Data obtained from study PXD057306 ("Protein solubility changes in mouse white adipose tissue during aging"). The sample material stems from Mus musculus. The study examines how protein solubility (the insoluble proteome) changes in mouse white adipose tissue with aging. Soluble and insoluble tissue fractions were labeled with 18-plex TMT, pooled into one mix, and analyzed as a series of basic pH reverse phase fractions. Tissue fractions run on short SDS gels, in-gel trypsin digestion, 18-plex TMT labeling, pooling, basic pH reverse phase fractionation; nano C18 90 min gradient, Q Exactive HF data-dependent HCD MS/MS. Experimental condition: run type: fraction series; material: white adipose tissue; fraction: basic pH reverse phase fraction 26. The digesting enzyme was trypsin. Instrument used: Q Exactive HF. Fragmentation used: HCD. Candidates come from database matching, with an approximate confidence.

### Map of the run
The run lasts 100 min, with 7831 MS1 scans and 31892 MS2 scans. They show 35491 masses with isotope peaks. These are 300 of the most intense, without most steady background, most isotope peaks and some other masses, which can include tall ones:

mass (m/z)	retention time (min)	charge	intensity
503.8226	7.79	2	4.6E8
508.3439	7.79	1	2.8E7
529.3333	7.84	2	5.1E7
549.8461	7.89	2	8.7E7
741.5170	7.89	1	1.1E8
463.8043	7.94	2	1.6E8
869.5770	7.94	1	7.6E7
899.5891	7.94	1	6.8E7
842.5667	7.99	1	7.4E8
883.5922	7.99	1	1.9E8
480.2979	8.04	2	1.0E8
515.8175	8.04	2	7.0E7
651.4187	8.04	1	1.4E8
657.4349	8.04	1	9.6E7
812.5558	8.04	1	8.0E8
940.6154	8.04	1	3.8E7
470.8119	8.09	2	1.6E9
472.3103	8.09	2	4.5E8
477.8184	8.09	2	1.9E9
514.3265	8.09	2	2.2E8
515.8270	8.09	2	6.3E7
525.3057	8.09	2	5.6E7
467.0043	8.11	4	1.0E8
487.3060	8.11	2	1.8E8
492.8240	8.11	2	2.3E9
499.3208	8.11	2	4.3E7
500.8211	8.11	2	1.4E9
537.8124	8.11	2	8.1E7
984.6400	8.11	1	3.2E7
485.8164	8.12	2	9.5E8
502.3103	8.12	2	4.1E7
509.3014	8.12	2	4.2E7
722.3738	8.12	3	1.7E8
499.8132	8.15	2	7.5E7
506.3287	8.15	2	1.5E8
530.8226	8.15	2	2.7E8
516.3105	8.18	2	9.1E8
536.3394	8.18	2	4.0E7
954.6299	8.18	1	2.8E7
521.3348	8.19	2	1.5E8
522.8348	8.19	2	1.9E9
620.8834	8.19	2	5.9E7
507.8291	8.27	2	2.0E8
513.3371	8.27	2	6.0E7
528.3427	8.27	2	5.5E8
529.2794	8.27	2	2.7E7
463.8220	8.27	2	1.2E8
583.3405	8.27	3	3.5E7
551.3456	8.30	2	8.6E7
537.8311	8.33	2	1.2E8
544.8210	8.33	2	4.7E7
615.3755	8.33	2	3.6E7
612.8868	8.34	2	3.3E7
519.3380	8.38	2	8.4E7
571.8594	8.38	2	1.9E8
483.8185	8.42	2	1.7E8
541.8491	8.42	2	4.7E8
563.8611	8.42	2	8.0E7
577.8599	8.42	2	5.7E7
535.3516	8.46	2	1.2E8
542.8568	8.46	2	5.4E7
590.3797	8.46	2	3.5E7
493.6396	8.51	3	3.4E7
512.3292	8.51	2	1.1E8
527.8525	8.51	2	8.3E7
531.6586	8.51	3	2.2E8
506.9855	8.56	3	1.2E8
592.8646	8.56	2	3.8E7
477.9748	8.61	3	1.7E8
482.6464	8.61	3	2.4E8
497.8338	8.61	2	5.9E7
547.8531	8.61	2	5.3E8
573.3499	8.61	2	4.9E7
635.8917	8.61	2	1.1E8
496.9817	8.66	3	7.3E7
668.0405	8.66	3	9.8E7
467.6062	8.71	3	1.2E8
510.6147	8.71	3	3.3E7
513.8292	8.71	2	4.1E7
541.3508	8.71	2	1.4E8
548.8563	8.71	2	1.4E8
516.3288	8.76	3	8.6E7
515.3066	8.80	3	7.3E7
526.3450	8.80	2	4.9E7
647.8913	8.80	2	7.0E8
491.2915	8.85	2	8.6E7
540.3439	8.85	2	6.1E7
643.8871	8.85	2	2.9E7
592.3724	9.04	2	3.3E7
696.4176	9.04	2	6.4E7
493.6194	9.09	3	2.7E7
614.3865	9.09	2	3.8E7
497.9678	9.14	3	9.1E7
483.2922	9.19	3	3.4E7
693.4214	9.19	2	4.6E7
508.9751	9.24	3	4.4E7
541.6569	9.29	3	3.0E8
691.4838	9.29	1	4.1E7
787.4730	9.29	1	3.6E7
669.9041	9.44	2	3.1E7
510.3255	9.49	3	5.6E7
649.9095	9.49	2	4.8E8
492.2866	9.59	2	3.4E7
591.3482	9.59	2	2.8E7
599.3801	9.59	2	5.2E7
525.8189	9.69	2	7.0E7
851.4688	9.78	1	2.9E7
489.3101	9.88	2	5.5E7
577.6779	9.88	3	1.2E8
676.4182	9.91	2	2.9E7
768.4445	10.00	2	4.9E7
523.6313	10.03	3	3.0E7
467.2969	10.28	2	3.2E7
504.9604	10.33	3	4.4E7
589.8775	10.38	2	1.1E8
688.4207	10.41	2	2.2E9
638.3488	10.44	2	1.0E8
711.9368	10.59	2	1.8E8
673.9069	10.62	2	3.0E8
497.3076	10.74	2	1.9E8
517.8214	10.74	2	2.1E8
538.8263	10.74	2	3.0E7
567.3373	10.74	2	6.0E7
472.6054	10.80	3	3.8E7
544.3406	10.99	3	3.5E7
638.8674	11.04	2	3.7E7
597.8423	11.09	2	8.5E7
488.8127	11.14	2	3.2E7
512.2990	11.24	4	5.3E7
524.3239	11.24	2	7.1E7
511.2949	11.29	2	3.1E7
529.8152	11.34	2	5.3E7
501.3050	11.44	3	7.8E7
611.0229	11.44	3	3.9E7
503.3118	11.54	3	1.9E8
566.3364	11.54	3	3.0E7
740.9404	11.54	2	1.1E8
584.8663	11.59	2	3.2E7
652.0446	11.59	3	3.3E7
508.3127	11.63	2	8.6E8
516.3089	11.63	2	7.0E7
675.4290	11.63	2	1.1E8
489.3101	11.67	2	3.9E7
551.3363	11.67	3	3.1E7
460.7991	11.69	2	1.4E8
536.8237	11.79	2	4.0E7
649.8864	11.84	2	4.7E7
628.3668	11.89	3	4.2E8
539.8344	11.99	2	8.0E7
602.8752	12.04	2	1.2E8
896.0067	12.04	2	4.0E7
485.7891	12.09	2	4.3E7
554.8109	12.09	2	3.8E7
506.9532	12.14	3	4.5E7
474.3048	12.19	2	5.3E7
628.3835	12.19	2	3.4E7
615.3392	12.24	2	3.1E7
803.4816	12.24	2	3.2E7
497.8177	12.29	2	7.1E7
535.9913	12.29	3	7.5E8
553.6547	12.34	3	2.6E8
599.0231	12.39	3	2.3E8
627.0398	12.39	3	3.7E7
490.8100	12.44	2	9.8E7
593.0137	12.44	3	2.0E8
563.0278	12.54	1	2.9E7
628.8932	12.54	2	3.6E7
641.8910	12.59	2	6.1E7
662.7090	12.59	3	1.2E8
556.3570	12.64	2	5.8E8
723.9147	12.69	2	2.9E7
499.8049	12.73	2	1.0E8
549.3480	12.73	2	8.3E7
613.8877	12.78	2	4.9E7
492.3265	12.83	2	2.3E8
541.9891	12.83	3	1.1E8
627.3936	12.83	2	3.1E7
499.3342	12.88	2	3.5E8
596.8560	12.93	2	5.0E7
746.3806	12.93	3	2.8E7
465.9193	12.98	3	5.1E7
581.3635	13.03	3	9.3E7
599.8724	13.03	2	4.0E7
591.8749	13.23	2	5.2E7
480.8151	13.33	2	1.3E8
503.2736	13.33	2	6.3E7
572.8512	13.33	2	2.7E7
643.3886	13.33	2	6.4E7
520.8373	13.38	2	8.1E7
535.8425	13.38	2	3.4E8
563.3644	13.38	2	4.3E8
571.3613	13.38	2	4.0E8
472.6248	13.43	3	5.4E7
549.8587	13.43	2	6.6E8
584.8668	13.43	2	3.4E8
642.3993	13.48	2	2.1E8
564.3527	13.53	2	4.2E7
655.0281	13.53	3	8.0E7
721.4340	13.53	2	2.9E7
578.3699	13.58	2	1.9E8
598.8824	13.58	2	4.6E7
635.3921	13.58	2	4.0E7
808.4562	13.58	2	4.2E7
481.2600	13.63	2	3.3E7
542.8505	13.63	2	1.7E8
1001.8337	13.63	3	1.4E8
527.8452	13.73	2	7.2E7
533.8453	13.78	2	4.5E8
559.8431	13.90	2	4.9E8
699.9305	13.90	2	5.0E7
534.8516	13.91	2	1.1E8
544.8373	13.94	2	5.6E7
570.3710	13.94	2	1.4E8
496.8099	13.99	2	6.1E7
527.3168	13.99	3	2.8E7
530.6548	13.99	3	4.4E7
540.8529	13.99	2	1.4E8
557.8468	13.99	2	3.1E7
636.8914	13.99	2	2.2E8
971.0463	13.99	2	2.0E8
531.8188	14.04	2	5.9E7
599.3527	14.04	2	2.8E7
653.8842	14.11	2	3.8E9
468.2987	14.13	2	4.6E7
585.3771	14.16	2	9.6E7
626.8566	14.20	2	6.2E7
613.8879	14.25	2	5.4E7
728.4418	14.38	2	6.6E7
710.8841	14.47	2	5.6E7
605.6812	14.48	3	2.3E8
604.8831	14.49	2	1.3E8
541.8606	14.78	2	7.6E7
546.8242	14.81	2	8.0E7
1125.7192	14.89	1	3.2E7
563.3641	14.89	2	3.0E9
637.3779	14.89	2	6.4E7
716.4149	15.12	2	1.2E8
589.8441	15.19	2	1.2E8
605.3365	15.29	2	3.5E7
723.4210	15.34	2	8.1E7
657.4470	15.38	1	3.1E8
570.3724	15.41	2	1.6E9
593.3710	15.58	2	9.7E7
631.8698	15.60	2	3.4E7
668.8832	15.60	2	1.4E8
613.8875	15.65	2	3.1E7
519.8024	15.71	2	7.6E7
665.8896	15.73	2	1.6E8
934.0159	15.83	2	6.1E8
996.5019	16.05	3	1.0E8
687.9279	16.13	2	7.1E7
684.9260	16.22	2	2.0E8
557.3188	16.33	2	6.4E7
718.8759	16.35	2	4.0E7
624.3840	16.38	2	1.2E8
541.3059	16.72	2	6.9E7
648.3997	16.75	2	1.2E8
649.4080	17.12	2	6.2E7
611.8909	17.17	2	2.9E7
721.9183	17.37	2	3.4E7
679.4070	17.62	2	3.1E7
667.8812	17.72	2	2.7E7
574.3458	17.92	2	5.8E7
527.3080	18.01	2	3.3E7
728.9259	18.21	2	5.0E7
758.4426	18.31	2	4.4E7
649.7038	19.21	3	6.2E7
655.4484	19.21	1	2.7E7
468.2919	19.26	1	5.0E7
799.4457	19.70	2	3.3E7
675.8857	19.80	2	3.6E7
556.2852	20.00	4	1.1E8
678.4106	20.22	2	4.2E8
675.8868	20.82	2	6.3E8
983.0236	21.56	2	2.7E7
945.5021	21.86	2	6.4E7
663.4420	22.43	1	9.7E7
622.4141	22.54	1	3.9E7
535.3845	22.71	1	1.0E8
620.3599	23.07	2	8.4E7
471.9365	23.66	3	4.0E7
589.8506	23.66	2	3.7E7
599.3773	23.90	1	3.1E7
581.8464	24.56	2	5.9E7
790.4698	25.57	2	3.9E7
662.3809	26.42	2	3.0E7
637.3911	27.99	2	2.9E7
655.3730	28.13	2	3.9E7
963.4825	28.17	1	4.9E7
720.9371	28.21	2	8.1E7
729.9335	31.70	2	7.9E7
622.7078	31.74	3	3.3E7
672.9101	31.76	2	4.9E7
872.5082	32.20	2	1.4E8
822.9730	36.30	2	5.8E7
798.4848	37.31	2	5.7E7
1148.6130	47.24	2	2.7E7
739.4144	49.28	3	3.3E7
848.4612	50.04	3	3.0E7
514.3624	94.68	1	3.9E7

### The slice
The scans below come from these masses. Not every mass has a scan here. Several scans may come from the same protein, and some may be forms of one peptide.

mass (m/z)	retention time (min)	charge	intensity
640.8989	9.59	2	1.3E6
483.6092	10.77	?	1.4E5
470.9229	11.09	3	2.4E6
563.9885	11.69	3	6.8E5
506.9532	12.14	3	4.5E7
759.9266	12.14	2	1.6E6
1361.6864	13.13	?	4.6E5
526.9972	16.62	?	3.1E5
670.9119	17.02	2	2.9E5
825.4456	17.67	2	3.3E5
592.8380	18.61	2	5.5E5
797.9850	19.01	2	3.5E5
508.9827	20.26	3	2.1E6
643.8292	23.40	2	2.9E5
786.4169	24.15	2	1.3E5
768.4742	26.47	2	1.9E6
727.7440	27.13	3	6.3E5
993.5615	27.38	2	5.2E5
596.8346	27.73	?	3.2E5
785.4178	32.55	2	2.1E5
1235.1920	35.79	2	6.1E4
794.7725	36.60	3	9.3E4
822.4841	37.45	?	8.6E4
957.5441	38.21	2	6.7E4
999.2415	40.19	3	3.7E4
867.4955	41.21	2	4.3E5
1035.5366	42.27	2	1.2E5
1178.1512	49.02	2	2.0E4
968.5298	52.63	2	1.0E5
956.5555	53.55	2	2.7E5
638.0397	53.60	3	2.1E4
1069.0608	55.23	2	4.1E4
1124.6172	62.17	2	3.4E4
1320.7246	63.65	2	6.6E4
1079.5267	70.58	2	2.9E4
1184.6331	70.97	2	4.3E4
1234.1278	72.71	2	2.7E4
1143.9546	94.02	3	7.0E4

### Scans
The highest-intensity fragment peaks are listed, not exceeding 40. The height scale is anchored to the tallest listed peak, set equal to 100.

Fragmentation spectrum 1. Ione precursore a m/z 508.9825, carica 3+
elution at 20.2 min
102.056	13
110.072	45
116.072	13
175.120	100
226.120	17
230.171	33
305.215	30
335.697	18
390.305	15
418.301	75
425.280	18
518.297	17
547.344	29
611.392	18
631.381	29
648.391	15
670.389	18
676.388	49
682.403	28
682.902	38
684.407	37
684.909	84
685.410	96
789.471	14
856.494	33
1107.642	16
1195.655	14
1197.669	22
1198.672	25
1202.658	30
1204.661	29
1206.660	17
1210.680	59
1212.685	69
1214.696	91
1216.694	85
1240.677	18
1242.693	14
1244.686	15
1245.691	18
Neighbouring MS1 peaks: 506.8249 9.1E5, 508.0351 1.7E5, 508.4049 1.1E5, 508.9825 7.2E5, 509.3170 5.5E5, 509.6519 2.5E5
Potential peptides:
1. (tmtpro)-LEEIK(tmtpro)ER | fairly high
Source protein: Intermembrane lipid transfer protein VPS13C (Vps13c, Q8BX70) (or a close relative)
Assignments: 102.056: imm. E; 175.120: y1; 305.215: cleaved tag; 390.305: a1; 418.301: b1; 425.280: y4++; 547.344: b2; 611.392: b5++; 648.391: a3; 676.388: b3; 789.471: b4; 1107.642: y6
Another precursor seems to contribute: (tmtpro)-IHDPQLLTER, charge 3, m/z 509.30; its peaks: 518.297: y4; 631.381: y5; 670.389: b3; 856.494: y7

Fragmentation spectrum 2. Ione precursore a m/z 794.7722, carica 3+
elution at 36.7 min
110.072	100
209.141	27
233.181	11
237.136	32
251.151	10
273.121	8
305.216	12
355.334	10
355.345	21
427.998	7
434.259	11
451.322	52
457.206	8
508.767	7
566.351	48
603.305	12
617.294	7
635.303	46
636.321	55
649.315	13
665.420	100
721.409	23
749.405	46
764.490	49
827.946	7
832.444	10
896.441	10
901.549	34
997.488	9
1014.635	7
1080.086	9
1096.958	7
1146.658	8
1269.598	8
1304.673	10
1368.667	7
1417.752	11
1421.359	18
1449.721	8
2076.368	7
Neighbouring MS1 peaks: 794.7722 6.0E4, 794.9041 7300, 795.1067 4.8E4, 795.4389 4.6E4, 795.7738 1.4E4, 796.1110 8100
Potential peptides:
1. (tmtpro)-ESDIM(ox)TTNGVIHVVDK(tmtpro) | high
Source protein: Periostin (Postn, Q62009)
Assignments: 110.072: imm. H; 209.141: internal HV-CO; 237.136: internal HV; 251.151: internal IH; 273.121: internal TNG; 305.216: cleaved tag; 434.259: b1; 451.322: y1; 566.351: y2; 636.321: b3; 665.420: y3; 721.409: a4; 749.405: b4; 764.490: y4; 832.444: b5-CH4SO; 896.441: b5; 901.549: y5; 997.488: b6; 1014.635: y6; 1269.598: b9; 1304.673: b10-CH4SO; 1368.667: b10; 1417.752: b11-CH4SO

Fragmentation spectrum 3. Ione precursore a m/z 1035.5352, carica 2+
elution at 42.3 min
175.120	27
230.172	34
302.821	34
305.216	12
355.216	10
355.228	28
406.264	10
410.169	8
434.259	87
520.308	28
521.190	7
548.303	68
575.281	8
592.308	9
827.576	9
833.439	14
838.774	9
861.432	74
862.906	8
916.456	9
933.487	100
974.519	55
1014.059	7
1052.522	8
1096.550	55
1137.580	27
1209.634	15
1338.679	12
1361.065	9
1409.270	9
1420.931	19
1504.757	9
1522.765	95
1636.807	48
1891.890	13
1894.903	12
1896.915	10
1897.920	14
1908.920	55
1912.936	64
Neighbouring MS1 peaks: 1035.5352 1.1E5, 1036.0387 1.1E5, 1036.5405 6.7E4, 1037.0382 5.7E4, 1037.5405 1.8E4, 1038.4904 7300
Potential peptides:
1. (tmtpro)-ENPSEIYPIMNTTTR | high
Source protein: Caspase-1 (Casp1, P29452)
Assignments: 175.120: y1; 305.216: cleaved tag; 406.264: a1; 434.259: b1; 520.308: a2; 548.303: b2; 575.281: y5-NH3; 592.308: y5; 833.439: a5; 861.432: b5; 916.456: y8-NH3; 933.487: y8; 974.519: b6; 1096.550: y9; 1137.580: b7; 1209.634: y10; 1338.679: y11; 1504.757: y13-H2O; 1522.765: y13; 1636.807: y14

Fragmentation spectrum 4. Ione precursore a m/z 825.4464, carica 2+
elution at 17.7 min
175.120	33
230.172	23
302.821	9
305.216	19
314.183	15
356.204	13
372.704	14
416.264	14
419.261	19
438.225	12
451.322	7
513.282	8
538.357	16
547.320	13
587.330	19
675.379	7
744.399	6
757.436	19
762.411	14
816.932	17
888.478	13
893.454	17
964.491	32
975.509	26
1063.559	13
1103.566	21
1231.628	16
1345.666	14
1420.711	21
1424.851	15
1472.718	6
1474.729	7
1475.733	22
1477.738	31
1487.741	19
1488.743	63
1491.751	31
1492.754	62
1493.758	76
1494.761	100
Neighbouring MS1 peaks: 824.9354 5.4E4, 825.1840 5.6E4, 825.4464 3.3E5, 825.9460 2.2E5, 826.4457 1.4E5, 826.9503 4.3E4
Potential peptides:
1. (tmtpro)-NQQSMAVGNLGAR | high
Source protein: Tyrosine-protein phosphatase non-receptor type 9 (Ptpn9, O35239)
Assignments: 175.120: y1; 305.216: cleaved tag; 416.264: y4; 419.261: b1; 513.282: y5-NH3; 547.320: b2; 587.330: y6; 675.379: b3; 744.399: b4-H2O; 757.436: y8; 762.411: b4; 816.932: precursor-NH3++; 888.478: y9; 893.454: b5; 964.491: b6; 975.509: y10; 1063.559: b7; 1103.566: y11; 1231.628: y12

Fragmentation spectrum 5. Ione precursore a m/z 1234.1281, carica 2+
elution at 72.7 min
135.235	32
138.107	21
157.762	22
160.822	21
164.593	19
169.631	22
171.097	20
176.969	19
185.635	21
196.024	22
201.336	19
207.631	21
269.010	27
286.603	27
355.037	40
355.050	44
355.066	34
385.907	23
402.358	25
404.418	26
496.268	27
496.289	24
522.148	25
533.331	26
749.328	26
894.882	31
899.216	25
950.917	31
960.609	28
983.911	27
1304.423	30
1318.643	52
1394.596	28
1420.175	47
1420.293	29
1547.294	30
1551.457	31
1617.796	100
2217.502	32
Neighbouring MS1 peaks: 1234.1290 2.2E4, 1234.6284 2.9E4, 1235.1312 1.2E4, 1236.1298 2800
Potential peptides:
1. (tmtpro)-LDTTDGIEGGPPFLPESFDR | low
Source protein: tRNA (cytosine(72)-C(5))-methyltransferase NSUN6 (Nsun6, Q7TS68), if the peptide is right
Assignments: 533.331: b2; 1318.643: y12; 1617.796: y15

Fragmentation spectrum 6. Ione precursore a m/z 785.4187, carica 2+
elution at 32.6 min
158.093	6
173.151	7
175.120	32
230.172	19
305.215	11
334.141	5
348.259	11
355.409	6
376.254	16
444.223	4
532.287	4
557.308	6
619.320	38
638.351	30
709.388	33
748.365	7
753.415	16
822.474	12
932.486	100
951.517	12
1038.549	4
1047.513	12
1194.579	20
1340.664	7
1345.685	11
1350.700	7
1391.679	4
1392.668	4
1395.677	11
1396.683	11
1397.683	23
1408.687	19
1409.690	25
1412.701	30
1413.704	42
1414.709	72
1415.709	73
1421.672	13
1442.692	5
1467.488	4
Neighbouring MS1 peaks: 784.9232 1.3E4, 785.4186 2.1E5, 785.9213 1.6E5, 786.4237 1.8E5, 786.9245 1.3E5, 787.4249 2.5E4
Potential peptides:
1. (tmtpro)-AFDAIESAQSAR | high
Source protein: Intermembrane lipid transfer protein VPS13C (Vps13c, Q8BX70)
Assignments: 158.093: y1-NH3; 175.120: y1; 305.215: cleaved tag; 334.141: internal FDA; 348.259: a1; 376.254: b1; 444.223: y4-NH3; 532.287: y5; 619.320: y6; 638.351: b3; 709.388: b4; 748.365: y7; 822.474: b5; 932.486: y9; 951.517: b6; 1038.549: b7; 1047.513: y10; 1194.579: y11

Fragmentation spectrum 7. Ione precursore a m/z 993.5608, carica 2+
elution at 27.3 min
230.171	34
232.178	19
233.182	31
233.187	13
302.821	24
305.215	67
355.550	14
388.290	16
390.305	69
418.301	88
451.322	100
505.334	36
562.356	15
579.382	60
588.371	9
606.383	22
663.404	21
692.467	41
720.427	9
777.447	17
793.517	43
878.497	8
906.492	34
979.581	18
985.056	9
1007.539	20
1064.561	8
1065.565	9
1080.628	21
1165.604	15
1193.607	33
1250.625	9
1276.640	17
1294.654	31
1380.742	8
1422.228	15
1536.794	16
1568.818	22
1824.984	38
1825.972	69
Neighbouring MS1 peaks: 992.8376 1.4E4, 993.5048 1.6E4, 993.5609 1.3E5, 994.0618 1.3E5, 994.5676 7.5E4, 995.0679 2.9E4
Potential peptides:
1. (tmtpro)-ISTGGGETGETLQK(tmtpro) | high
Source protein: Periostin (Postn, Q62009)
Assignments: 305.215: cleaved tag; 390.305: a1; 418.301: b1; 451.322: y1; 505.334: b2; 562.356: y2-NH3; 579.382: y2; 588.371: b3-H2O; 606.383: b3; 663.404: b4; 692.467: y3; 720.427: b5; 777.447: b6; 793.517: y4; 878.497: a7; 906.492: b7; 979.581: y6; 1007.539: b8; 1064.561: b9; 1065.565: b9 M+1; 1080.628: y7; 1165.604: a10; 1193.607: b10; 1276.640: b11-H2O; 1294.654: b11; 1380.742: y11; 1568.818: y13

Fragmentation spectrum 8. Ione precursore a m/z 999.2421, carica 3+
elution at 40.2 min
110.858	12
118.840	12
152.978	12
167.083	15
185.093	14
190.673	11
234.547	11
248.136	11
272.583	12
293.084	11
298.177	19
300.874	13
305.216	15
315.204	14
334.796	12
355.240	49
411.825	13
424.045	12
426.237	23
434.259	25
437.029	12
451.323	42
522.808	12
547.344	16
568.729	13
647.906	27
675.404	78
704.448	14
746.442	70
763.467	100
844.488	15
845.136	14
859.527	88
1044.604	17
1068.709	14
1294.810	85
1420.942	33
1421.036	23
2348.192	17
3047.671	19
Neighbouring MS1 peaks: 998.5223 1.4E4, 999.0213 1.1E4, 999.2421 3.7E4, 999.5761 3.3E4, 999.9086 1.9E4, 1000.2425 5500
Potential peptides:
1. (tmtpro)-ELQALQGEGETQLPEGQK(tmtpro)K(tmtpro) | high
Source protein: Unconventional myosin-VIIa (Myo7a, P97479)
Assignments: 305.216: cleaved tag; 434.259: b1; 451.323: y1; 547.344: b2; 647.906: y6++; 675.404: b3; 704.448: y7++; 746.442: b4; 844.488: internal PEGQK(tmtpro); 859.527: b5; 1044.604: b7; 1068.709: y4; 1294.810: y6

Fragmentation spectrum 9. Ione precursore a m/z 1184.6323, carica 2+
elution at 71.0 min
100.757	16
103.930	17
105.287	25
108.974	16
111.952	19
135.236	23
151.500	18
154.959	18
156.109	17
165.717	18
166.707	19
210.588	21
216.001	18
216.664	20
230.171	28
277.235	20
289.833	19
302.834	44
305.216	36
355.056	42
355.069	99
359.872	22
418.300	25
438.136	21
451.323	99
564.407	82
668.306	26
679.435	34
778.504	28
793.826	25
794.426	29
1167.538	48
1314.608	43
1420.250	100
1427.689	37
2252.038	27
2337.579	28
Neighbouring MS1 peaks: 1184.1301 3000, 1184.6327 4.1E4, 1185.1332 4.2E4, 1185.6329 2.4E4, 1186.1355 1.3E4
Potential peptides:
1. (tmtpro)-LSSSDEEDFLYVDIK(tmtpro) | high
Source protein: Murinoglobulin-1 (Mug1, P28665)
Assignments: 305.216: cleaved tag; 418.300: b1; 451.323: y1; 564.407: y2; 679.435: y3; 778.504: y4; 794.426: b5; 1167.538: b8; 1314.608: b9; 1427.689: b10

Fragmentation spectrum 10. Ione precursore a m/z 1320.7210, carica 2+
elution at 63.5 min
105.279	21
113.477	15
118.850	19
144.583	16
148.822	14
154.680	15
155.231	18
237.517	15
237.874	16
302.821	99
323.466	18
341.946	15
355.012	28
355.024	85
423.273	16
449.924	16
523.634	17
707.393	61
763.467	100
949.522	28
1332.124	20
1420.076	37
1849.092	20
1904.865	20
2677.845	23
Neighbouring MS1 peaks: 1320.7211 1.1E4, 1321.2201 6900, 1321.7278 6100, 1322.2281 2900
Potential peptides:
1. (tmtpro)-SSLDLEVGEIASDGSIPTNK(tmtpro) | low
Source protein: Intermembrane lipid transfer protein VPS13C (Vps13c, Q8BX70), if the peptide is right
Assignments: 707.393: b4; 763.467: y4; 949.522: b6

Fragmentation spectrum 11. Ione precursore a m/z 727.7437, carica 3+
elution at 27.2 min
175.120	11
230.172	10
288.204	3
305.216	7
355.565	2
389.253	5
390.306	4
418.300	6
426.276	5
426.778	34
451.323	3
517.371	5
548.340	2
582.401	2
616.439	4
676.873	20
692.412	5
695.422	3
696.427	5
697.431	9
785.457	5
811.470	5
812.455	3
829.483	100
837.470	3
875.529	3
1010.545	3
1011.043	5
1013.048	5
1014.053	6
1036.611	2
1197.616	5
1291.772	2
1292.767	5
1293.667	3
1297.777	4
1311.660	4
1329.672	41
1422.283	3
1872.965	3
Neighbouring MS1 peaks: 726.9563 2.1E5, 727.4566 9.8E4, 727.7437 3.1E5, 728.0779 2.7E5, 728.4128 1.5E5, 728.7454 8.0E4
Potential peptides:
1. (tmtpro)-K(tmtpro)DPSSNDPLTETIR | fairly high
Source protein: Murinoglobulin-1 (Mug1, P28665)
Assignments: 175.120: y1; 288.204: y2; 305.216: cleaved tag; 389.253: y3; 426.778: b2++; 676.873: b7++; 811.470: y7-H2O; 812.455: y7-NH3; 829.483: y7; 1311.660: y12-H2O; 1329.672: y12

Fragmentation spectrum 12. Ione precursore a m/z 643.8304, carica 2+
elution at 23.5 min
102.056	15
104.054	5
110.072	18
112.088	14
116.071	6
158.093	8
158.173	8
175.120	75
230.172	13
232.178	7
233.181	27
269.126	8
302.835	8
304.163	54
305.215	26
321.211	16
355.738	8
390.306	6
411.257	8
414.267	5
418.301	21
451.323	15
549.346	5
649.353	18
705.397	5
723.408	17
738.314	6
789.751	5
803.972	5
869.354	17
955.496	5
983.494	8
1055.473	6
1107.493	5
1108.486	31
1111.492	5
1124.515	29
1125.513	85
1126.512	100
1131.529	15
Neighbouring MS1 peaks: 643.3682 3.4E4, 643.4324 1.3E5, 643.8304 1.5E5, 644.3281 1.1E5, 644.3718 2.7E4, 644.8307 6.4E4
Potential peptides:
1. (tmtpro)-LMSSMEER | high
Source protein: EMILIN-1 (Emilin1, Q99K41)
Assignments: 102.056: imm. E; 104.054: imm. M; 112.088: imm. R-NH3; 158.093: y1-NH3; 175.120: y1; 304.163: y2; 305.215: cleaved tag; 390.306: a1; 418.301: b1; 549.346: b2; 705.397: b4-H2O; 723.408: b4; 738.314: y6; 869.354: y7; 955.496: a6; 983.494: b6

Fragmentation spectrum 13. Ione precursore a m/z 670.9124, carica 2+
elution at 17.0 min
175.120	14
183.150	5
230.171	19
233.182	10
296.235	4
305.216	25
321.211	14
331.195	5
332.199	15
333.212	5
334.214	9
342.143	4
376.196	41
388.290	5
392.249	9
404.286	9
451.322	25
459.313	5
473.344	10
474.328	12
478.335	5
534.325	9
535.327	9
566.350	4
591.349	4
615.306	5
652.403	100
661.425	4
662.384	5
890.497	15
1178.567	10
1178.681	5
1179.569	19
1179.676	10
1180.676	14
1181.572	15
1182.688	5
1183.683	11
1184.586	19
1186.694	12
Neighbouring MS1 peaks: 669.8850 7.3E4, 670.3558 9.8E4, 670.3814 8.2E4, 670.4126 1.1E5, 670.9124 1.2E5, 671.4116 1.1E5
Potential peptides:
1. (tmtpro)-SAAGALDK(tmtpro) | fairly high
Source protein: Volume-regulated anion channel subunit LRRC8C (Lrrc8c, Q8R502)
Assignments: 305.216: cleaved tag; 392.249: b1; 451.322: y1; 534.325: b3; 566.350: y2; 591.349: b4; 661.425: y3-H2O; 662.384: b5; 890.497: b7

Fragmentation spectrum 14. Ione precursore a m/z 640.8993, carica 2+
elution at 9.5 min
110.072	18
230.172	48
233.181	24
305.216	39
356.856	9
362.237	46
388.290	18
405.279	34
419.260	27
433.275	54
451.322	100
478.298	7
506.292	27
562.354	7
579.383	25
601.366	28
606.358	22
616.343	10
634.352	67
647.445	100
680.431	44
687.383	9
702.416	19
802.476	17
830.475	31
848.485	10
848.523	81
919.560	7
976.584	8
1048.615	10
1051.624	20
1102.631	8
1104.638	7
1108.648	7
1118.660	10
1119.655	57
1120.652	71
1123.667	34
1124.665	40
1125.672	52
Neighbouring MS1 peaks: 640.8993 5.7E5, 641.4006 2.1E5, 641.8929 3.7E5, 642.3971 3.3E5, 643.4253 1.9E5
Potential peptides:
1. (tmtpro)-GAPATQK(tmtpro) | high
Source protein: Sialidase-3 (Neu3, Q9JMH7)
Assignments: 305.216: cleaved tag; 362.237: b1; 405.279: a2; 433.275: b2; 451.322: y1; 562.354: y2-NH3; 579.383: y2; 601.366: b4; 680.431: y3; 702.416: b5; 802.476: a6; 830.475: b6; 848.523: y5; 919.560: y6

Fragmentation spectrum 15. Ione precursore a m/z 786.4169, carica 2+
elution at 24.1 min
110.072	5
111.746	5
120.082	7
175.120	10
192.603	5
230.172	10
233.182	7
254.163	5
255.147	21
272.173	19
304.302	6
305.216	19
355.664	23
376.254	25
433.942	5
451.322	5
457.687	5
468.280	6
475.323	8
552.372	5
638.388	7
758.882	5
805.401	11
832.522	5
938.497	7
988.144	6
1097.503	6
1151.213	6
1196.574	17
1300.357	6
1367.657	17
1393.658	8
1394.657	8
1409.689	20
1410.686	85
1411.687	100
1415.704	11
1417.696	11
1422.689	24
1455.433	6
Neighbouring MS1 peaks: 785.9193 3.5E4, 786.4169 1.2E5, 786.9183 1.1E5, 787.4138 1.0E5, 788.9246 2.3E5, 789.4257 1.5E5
Potential peptides:
1. (tmtpro)-AVYENGFNTPR | high
Source protein: Peroxidasin homolog (Pxdn, Q3UQ28)
Assignments: 120.082: imm. F; 175.120: y1; 254.163: y2-H2O; 255.147: y2-NH3; 272.173: y2; 305.216: cleaved tag; 376.254: b1; 475.323: b2; 638.388: b3; 805.401: y7; 938.497: b6; 1097.503: y9; 1196.574: y10

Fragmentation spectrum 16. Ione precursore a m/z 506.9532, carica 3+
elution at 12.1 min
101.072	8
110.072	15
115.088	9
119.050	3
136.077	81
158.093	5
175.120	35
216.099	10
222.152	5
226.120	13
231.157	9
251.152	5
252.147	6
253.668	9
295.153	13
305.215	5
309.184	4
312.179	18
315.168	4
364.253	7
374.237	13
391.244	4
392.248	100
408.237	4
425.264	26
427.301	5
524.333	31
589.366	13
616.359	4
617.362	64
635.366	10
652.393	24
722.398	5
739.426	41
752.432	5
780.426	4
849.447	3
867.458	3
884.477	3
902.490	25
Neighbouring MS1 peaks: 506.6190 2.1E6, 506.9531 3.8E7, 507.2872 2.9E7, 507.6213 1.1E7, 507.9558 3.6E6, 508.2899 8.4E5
Potential peptides:
1. (tmtpro)-SPQYSQVIHR | high
Source protein: Methanethiol oxidase (Selenbp1, P17563) (or a close relative)
Assignments: 101.072: imm. Q; 110.072: imm. H; 136.077: imm. Y; 158.093: y1-NH3; 175.120: y1; 216.099: internal SQ; 226.120: internal PQ; 251.152: internal IH; 295.153: y2-NH3; 305.215: cleaved tag; 312.179: y2; 315.168: internal SQV; 364.253: a1; 392.248: b1; 408.237: y3-NH3; 425.264: y3; 524.333: y4; 589.366: a3; 617.362: b3; 635.366: y5-NH3; 652.393: y5; 722.398: y6-NH3; 739.426: y6; 752.432: a4; 780.426: b4; 849.447: b5-H2O; 867.458: b5; 884.477: y7-H2O; 902.490: y7

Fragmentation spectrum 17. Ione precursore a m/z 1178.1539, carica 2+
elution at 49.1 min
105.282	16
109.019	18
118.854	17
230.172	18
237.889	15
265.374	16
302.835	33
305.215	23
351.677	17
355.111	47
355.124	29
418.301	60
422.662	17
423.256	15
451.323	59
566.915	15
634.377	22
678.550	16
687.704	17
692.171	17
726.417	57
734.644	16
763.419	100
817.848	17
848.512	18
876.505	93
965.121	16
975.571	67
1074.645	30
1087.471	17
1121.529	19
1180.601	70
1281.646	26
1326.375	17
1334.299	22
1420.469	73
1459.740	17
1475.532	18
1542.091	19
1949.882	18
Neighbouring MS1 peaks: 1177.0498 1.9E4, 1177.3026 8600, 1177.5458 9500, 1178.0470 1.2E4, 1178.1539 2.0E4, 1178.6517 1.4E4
Potential peptides:
1. (tmtpro)-LSEEIVVTPNQDSGMK(tmtpro) | high
Source protein: Zinc finger CCCH domain-containing protein 14 (Zc3h14, Q8BJ05)
Assignments: 305.215: cleaved tag; 418.301: b1; 451.323: y1; 634.377: b3; 726.417: y4; 763.419: b4; 848.512: a5; 876.505: b5; 975.571: b6; 1074.645: b7; 1180.601: y8; 1281.646: y9

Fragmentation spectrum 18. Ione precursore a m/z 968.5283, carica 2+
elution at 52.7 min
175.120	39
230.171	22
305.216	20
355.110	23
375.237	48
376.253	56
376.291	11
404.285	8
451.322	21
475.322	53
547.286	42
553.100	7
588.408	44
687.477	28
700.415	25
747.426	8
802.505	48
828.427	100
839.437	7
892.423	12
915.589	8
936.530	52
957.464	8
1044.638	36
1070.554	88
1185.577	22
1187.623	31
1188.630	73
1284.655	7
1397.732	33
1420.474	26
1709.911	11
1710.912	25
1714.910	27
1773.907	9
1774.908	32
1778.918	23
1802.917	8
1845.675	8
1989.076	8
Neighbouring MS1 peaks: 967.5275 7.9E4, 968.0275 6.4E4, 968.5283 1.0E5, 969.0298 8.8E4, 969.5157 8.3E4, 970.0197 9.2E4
Potential peptides:
1. (tmtpro)-AVLVDLEPGTM(ox)DSIR | high
Source protein: Tubulin beta-1 chain (Tubb1, A2AQ07)
Assignments: 175.120: y1; 305.216: cleaved tag; 375.237: y3; 376.253: b1; 475.322: b2; 588.408: b3; 687.477: b4; 802.505: b5; 828.427: y8-CH4SO; 892.423: y8; 915.589: b6; 936.530: precursor-CH4SO++; 957.464: y9-CH4SO; 1044.638: b7; 1070.554: y10-CH4SO; 1185.577: y11-CH4SO; 1284.655: y12-CH4SO; 1397.732: y13-CH4SO

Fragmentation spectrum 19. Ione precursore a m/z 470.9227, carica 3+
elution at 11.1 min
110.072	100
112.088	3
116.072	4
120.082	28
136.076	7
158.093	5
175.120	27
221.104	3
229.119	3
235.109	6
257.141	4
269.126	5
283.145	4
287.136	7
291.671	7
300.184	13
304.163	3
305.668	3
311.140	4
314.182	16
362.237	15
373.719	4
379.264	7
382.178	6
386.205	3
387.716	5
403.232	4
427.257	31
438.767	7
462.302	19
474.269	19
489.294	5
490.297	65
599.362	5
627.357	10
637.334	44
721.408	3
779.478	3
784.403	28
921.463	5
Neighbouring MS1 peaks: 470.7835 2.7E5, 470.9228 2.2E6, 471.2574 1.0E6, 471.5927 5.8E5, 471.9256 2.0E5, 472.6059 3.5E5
Potential peptides:
1. (tmtpro)-GQHFYAVER | high
Source protein: Thyroid receptor-interacting protein 6 (Trip6, Q9Z1Y4)
Assignments: 110.072: imm. H; 112.088: imm. R-NH3; 120.082: imm. F; 136.076: imm. Y; 158.093: y1-NH3; 175.120: y1; 229.119: internal VE; 235.109: internal YA; 283.145: internal FY-CO; 287.136: y2-NH3; 304.163: y2; 305.668: b3-NH3++; 311.140: internal FY; 314.182: b3++; 362.237: b1; 382.178: internal FYA; 386.205: y3-NH3; 387.716: b4++; 403.232: y3; 462.302: a2; 474.269: y4; 490.297: b2; 599.362: a3; 627.357: b3; 637.334: y5; 784.403: y6; 921.463: y7

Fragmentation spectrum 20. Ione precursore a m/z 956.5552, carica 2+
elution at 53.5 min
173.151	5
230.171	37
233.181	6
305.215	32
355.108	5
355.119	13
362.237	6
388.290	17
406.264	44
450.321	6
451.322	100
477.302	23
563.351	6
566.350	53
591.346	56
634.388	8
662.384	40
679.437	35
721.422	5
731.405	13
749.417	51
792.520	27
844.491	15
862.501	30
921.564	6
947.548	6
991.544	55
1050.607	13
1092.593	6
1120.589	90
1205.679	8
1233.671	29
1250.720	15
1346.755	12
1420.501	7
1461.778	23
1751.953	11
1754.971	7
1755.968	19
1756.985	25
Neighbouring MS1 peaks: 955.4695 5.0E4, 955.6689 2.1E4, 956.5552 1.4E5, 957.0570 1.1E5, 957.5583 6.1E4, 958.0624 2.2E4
Potential peptides:
1. (tmtpro)-TANASLEEIIDK(tmtpro) | high
Source protein: Intermembrane lipid transfer protein VPS13C (Vps13c, Q8BX70)
Assignments: 305.215: cleaved tag; 406.264: b1; 451.322: y1; 477.302: b2; 563.351: a3; 566.350: y2; 591.346: b3; 634.388: a4; 662.384: b4; 679.437: y3; 721.422: a5; 731.405: b5-H2O; 749.417: b5; 792.520: y4; 844.491: b6-H2O; 862.501: b6; 921.564: y5; 947.548: precursor-H2O++; 991.544: b7; 1050.607: y6; 1092.593: a8; 1120.589: b8; 1205.679: a9; 1233.671: b9; 1250.720: y8; 1346.755: b10; 1461.778: b11

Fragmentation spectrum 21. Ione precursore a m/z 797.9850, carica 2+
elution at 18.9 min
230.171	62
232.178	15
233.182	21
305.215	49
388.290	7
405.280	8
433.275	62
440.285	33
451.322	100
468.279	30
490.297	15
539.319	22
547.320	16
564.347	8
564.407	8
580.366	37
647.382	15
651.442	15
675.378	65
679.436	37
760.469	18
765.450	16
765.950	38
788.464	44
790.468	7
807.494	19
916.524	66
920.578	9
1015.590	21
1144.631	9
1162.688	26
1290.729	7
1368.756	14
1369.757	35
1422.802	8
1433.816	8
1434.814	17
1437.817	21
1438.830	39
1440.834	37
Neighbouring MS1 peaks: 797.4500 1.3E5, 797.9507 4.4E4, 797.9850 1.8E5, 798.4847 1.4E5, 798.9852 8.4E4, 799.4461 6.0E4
Potential peptides:
1. (tmtpro)-QGGQLQVEK(tmtpro) | fairly high
Source protein: FYVE and coiled-coil domain-containing protein 1 (Fyco1, Q8VDC1)
Assignments: 305.215: cleaved tag; 405.280: a1; 433.275: b1; 451.322: y1; 490.297: b2; 547.320: b3; 580.366: y2; 647.382: a4; 675.378: b4; 679.436: y3; 760.469: a5; 788.464: b5; 790.468: y4-NH3; 807.494: y4; 916.524: b6; 920.578: y5; 1015.590: b7; 1144.631: b8; 1162.688: y8

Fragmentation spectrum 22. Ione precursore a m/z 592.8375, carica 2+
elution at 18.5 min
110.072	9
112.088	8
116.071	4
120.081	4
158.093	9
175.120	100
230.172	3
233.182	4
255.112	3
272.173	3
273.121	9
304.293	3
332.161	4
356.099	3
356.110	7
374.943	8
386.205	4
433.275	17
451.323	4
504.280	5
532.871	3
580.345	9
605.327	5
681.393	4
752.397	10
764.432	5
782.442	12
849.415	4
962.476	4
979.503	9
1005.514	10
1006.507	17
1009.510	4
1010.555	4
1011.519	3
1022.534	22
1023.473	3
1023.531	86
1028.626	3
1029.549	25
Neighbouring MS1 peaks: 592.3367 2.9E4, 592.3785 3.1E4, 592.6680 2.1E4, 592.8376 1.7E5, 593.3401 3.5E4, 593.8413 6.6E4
Potential peptides:
1. (tmtpro)-QFTTLDR | high
Source protein: Angiopoietin-related protein 2 (Angptl2, Q9R045) (or a close relative)
Assignments: 112.088: imm. R-NH3; 120.081: imm. F; 158.093: y1-NH3; 175.120: y1; 273.121: y2-NH3; 386.205: y3-NH3; 433.275: b1; 504.280: y4; 580.345: b2; 605.327: y5; 681.393: b3; 752.397: y6; 764.432: b4-H2O; 782.442: b4; 1010.555: b6

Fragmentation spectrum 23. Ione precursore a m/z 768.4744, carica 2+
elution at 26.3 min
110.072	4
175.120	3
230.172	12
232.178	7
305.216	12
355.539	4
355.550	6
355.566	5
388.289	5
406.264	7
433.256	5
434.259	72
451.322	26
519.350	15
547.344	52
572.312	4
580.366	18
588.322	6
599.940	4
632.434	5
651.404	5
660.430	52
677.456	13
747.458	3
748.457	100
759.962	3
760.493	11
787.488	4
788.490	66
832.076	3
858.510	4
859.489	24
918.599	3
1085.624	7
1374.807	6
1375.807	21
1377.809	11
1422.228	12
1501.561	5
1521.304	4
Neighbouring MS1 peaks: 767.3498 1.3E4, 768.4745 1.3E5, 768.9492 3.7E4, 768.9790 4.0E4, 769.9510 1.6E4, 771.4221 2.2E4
Potential peptides:
1. (tmtpro)-EIIQPAEK(tmtpro) | high
Source protein: Periostin (Postn, Q62009)
Assignments: 305.216: cleaved tag; 406.264: a1; 434.259: b1; 451.322: y1; 519.350: a2; 547.344: b2; 580.366: y2; 632.434: a3; 651.404: y3; 660.430: b3; 748.457: y4; 759.962: precursor-NH3++; 760.493: a4; 788.490: b4; 858.510: y5-H2O; 859.489: y5-NH3; 1085.624: b7

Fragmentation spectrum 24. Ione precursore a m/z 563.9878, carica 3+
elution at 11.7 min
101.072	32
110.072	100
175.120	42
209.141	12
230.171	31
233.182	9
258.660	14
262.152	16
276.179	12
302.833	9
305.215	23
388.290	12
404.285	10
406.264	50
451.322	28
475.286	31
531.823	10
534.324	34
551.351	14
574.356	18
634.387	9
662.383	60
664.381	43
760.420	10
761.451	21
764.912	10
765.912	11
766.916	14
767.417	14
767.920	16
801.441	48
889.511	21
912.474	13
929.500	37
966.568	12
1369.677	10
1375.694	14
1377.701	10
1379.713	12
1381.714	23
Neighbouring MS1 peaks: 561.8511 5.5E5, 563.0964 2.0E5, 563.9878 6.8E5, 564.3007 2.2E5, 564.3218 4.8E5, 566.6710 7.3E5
Potential peptides:
1. (tmtpro)-TQQVQHVYQVR | high
Source protein: Integrin alpha-L (Itgal, P24063)
Assignments: 101.072: imm. Q; 110.072: imm. H; 175.120: y1; 305.215: cleaved tag; 406.264: b1; 534.324: b2; 634.387: a3; 662.383: b3; 664.381: y5; 761.451: b4; 801.441: y6; 889.511: b5; 912.474: y7-NH3; 929.500: y7

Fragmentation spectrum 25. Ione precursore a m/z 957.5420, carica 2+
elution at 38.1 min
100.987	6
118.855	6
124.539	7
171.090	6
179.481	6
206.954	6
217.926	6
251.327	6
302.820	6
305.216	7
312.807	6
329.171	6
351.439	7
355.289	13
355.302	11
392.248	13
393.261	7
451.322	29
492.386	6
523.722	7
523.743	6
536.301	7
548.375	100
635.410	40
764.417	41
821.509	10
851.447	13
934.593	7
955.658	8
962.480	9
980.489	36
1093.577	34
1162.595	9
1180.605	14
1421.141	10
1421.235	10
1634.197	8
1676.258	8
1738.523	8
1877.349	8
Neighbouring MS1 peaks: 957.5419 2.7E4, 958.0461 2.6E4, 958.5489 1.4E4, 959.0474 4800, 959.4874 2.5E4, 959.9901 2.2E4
Potential peptides:
1. (tmtpro)-SGSLDSELSVSPK(tmtpro) | high
Source protein: A-kinase anchor protein 13 (Akap13, E9Q394)
Assignments: 305.216: cleaved tag; 392.248: b1; 451.322: y1; 536.301: b3; 548.375: y2; 635.410: y3; 764.417: b5; 821.509: y5; 851.447: b6; 934.593: y6; 962.480: b7-H2O; 980.489: b7; 1093.577: b8; 1162.595: b9-H2O; 1180.605: b9

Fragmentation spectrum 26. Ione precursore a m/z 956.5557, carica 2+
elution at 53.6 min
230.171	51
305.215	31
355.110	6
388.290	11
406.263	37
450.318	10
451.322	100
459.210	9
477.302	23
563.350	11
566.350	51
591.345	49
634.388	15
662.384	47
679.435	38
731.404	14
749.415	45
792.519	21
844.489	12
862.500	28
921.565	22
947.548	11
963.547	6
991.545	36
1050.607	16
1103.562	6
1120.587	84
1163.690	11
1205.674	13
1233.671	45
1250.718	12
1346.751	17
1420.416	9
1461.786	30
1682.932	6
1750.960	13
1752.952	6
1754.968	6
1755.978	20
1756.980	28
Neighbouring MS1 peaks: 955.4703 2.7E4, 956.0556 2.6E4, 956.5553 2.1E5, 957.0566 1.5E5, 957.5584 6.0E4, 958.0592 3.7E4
The same precursor as scan 20 and at about the same time. Recurring here: that scan's b11, y1, y2, y3, y4, y5, y6 and y8.
Potential peptides:
1. (tmtpro)-TANASLEEIIDK(tmtpro) | high
Source protein: Intermembrane lipid transfer protein VPS13C (Vps13c, Q8BX70)
Assignments: 305.215: cleaved tag; 406.263: b1; 451.322: y1; 459.210: internal SLEE; 477.302: b2; 563.350: a3; 566.350: y2; 591.345: b3; 634.388: a4; 662.384: b4; 679.435: y3; 731.404: b5-H2O; 749.415: b5; 792.519: y4; 844.489: b6-H2O; 862.500: b6; 921.565: y5; 947.548: precursor-H2O++; 963.547: a7; 991.545: b7; 1050.607: y6; 1103.562: b8-NH3; 1120.587: b8; 1163.690: y7; 1205.674: a9; 1233.671: b9; 1250.718: y8; 1346.751: b10; 1461.786: b11

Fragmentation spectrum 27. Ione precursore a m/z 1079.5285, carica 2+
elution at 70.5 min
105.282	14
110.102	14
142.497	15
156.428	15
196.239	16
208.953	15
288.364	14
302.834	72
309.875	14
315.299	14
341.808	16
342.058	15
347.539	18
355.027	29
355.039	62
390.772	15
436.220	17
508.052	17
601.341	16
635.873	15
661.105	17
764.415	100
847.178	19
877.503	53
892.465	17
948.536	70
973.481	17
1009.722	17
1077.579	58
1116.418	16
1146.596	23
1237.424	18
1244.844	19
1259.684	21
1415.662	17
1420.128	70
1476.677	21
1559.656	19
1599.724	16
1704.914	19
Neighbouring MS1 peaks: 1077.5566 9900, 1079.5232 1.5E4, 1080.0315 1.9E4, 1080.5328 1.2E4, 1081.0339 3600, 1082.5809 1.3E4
Potential peptides:
1. (tmtpro)-SGLSDLAESLTNDTETNS | low
Source protein: THO complex subunit 1 (Thoc1, Q8R3N6), if the peptide is right
Assignments: 764.415: b5; 877.503: b6; 948.536: b7; 1077.579: b8; 1146.596: b9-H2O; 1259.684: b10-H2O

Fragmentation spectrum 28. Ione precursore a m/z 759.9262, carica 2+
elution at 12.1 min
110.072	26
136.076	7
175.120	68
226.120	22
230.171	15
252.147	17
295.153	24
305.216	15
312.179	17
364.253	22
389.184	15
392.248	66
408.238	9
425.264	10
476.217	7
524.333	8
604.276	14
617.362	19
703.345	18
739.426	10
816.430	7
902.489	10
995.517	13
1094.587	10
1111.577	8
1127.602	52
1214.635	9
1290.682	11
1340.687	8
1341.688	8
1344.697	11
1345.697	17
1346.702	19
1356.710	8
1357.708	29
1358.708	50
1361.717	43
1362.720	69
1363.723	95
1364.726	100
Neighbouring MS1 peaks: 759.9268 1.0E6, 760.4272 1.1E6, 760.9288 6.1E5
Same neutral mass as scan 16, in a different charge state and at about the same time. The peaks in common include scan 16's b1, b3, y1, y2, y3, y4, y6 and y7.
Potential peptides:
1. (tmtpro)-SPQYSQVIHR | high
Source protein: Methanethiol oxidase (Selenbp1, P17563) (or a close relative)
Assignments: 110.072: imm. H; 136.076: imm. Y; 175.120: y1; 295.153: y2-NH3; 305.216: cleaved tag; 312.179: y2; 364.253: a1; 389.184: internal PQY; 392.248: b1; 408.238: y3-NH3; 425.264: y3; 476.217: internal PQYS; 524.333: y4; 604.276: internal PQYSQ; 617.362: b3; 703.345: internal PQYSQV; 739.426: y6; 902.489: y7; 995.517: b6; 1094.587: b7; 1127.602: y9

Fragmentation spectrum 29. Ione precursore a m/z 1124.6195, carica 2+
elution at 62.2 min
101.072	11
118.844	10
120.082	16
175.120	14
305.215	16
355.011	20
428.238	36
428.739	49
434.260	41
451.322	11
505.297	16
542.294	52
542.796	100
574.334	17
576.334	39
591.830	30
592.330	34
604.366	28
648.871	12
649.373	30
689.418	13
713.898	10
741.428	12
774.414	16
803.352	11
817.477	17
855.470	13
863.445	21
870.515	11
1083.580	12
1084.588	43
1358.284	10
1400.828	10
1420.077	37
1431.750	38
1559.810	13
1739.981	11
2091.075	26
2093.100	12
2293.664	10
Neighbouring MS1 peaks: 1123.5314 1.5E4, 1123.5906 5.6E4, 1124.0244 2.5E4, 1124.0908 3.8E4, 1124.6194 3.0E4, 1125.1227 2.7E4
Potential peptides:
1. (tmtpro)-EAAIQGSLASLEAEQASIR | fairly high
Source protein: FYVE and coiled-coil domain-containing protein 1 (Fyco1, Q8VDC1)
Assignments: 101.072: imm. Q; 175.120: y1; 305.215: cleaved tag; 434.260: b1; 505.297: b2; 574.334: y5; 576.334: b3; 689.418: b4; 774.414: y7; 817.477: b5; 1431.750: y14; 1559.810: y15

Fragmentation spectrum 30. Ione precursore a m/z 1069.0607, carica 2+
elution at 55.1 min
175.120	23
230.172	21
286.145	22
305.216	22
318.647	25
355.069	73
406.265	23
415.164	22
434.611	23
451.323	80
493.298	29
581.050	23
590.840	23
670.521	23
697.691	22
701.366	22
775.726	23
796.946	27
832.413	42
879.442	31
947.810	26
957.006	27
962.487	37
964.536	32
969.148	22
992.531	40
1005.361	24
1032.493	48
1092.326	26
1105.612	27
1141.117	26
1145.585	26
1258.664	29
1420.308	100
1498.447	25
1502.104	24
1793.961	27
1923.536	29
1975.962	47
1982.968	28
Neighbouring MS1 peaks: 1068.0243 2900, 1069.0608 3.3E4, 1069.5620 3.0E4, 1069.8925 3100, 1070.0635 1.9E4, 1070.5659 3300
Potential peptides:
1. (tmtpro)-TSQEELLAEMVQGQNR | high
Source protein: Zinc finger CCCH domain-containing protein 14 (Zc3h14, Q8BJ05)
Assignments: 175.120: y1; 305.216: cleaved tag; 406.265: b1; 493.298: b2; 701.366: y6; 832.413: y7; 879.442: b5; 964.536: a6; 992.531: b6; 1032.493: y9; 1105.612: b7; 1145.585: y10; 1258.664: y11

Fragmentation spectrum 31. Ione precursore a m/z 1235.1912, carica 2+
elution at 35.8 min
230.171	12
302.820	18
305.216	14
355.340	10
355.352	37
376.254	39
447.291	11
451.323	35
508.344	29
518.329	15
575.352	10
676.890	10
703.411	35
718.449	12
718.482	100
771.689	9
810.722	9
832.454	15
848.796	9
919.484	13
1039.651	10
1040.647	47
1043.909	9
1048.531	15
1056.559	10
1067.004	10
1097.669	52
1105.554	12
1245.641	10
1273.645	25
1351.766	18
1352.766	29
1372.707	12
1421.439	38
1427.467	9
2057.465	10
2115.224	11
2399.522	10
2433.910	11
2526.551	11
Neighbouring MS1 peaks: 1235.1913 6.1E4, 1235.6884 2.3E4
Potential peptides:
1. (tmtpro)-AAAGQESEGPAVGPPQPLGK(tmtpro) | high
Source protein: AT-rich interactive domain-containing protein 1A (Arid1a, A2BH40)
Assignments: 305.216: cleaved tag; 376.254: b1; 447.291: b2; 451.323: y1; 508.344: y2; 518.329: b3; 575.352: b4; 703.411: b5; 718.482: y4; 832.454: b6; 919.484: b7; 1040.647: y7; 1048.531: b8; 1097.669: y8; 1105.554: b9; 1245.641: a11; 1273.645: b11; 1372.707: b12

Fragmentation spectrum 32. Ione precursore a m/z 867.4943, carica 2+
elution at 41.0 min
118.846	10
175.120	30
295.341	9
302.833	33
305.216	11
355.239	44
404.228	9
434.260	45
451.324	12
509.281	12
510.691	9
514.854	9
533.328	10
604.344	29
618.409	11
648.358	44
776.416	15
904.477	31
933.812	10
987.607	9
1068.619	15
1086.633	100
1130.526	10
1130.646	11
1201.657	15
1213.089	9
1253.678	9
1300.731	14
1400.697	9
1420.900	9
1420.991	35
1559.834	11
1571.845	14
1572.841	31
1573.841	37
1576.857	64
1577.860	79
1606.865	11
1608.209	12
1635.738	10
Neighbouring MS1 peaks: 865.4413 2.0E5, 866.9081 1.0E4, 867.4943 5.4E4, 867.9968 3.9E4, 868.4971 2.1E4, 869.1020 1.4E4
Potential peptides:
1. (tmtpro)-EVDQQLLSIQTR | high
Source protein: Tubulin beta-1 chain (Tubb1, A2AQ07)
Assignments: 175.120: y1; 305.216: cleaved tag; 355.239: internal QLL; 404.228: y3; 434.260: b1; 533.328: b2; 604.344: y5; 648.358: b3; 776.416: b4; 904.477: b5; 1068.619: y9-H2O; 1086.633: y9; 1130.646: b7; 1201.657: y10; 1300.731: y11

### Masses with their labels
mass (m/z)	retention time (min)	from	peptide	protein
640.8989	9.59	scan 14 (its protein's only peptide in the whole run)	(tmtpro)-GAPATQK(tmtpro)	Neu3 (rests on one peptide)
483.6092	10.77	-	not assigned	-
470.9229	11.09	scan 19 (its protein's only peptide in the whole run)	(tmtpro)-GQHFYAVER	Trip6 (rests on one peptide)
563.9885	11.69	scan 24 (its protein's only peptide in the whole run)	(tmtpro)-TQQVQHVYQVR	Itgal (rests on one peptide)
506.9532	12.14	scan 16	(tmtpro)-SPQYSQVIHR	Selenbp1 (or a close relative)
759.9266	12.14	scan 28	(tmtpro)-SPQYSQVIHR	Selenbp1 (or a close relative)
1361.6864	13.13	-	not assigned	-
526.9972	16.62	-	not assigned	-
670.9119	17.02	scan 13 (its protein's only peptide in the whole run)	(tmtpro)-SAAGALDK(tmtpro)	Lrrc8c (rests on one peptide)
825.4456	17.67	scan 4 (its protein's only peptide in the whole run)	(tmtpro)-NQQSMAVGNLGAR	Ptpn9 (rests on one peptide)
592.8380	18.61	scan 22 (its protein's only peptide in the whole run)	(tmtpro)-QFTTLDR	Angptl2 (or a close relative) (rests on one peptide)
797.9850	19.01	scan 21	(tmtpro)-QGGQLQVEK(tmtpro)	Fyco1
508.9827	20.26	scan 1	(tmtpro)-LEEIK(tmtpro)ER	Vps13c (or a close relative)
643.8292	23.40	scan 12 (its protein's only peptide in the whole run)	(tmtpro)-LMSSMEER	Emilin1 (rests on one peptide)
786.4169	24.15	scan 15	(tmtpro)-AVYENGFNTPR	Pxdn
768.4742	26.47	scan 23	(tmtpro)-EIIQPAEK(tmtpro)	Postn
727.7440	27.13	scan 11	(tmtpro)-K(tmtpro)DPSSNDPLTETIR	Mug1
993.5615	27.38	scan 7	(tmtpro)-ISTGGGETGETLQK(tmtpro)	Postn
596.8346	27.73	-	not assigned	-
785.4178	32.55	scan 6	(tmtpro)-AFDAIESAQSAR	Vps13c
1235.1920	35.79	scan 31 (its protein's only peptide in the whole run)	(tmtpro)-AAAGQESEGPAVGPPQPLGK(tmtpro)	Arid1a (rests on one peptide)
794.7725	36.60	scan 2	(tmtpro)-ESDIM(ox)TTNGVIHVVDK(tmtpro)	Postn
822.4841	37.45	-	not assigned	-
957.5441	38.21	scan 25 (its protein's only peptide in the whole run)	(tmtpro)-SGSLDSELSVSPK(tmtpro)	Akap13 (rests on one peptide)
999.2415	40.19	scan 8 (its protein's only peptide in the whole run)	(tmtpro)-ELQALQGEGETQLPEGQK(tmtpro)K(tmtpro)	Myo7a (rests on one peptide)
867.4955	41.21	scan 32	(tmtpro)-EVDQQLLSIQTR	Tubb1
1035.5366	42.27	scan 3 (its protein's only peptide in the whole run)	(tmtpro)-ENPSEIYPIMNTTTR	Casp1 (rests on one peptide)
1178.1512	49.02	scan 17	(tmtpro)-LSEEIVVTPNQDSGMK(tmtpro)	Zc3h14
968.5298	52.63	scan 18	(tmtpro)-AVLVDLEPGTM(ox)DSIR	Tubb1
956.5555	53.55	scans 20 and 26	(tmtpro)-TANASLEEIIDK(tmtpro)	Vps13c
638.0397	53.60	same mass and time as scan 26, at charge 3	(tmtpro)-TANASLEEIIDK(tmtpro)	Vps13c
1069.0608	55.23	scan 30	(tmtpro)-TSQEELLAEMVQGQNR	Zc3h14
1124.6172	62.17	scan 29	(tmtpro)-EAAIQGSLASLEAEQASIR	Fyco1
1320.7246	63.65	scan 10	(tmtpro)-SSLDLEVGEIASDGSIPTNK(tmtpro) (uncertain)	Vps13c, if the peptide is right
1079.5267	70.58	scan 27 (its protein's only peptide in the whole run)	(tmtpro)-SGLSDLAESLTNDTETNS (uncertain)	Thoc1, if the peptide is right (rests on one peptide)
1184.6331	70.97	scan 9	(tmtpro)-LSSSDEEDFLYVDIK(tmtpro)	Mug1
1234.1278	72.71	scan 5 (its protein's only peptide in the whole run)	(tmtpro)-LDTTDGIEGGPPFLPESFDR (uncertain)	Nsun6, if the peptide is right (rests on one peptide)
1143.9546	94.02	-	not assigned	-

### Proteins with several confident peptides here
- Scans 1, 6, 20 and 26: 3 peptides of Intermembrane lipid transfer protein VPS13C (Vps13c, Q8BX70). These scans cover residues 666-672, 732-743 and 3717-3728 of its 3748 residues. 1 of the peptides could also come from a close relative. Scan 10 may belong here too.
- Scans 2, 7 and 23: 3 peptides of Periostin (Postn, Q62009). These scans cover residues 492-499, 613-628 and 767-780 of its 838 residues.
- Scans 9 and 11: 2 peptides of Murinoglobulin-1 (Mug1, P28665). These scans cover residues 94-108 and 721-734 of its 1476 residues.
- Scans 17 and 30: 2 peptides of Zinc finger CCCH domain-containing protein 14 (Zc3h14, Q8BJ05). These scans cover residues 389-404 and 474-489 of its 735 residues.
- Scans 18 and 32: 2 peptides of Tubulin beta-1 chain (Tubb1, A2AQ07). These scans cover residues 63-77 and 325-336 of its 451 residues.
- Scans 21 and 29: 2 peptides of FYVE and coiled-coil domain-containing protein 1 (Fyco1, Q8VDC1). These scans cover residues 270-278 and 617-635 of its 1437 residues.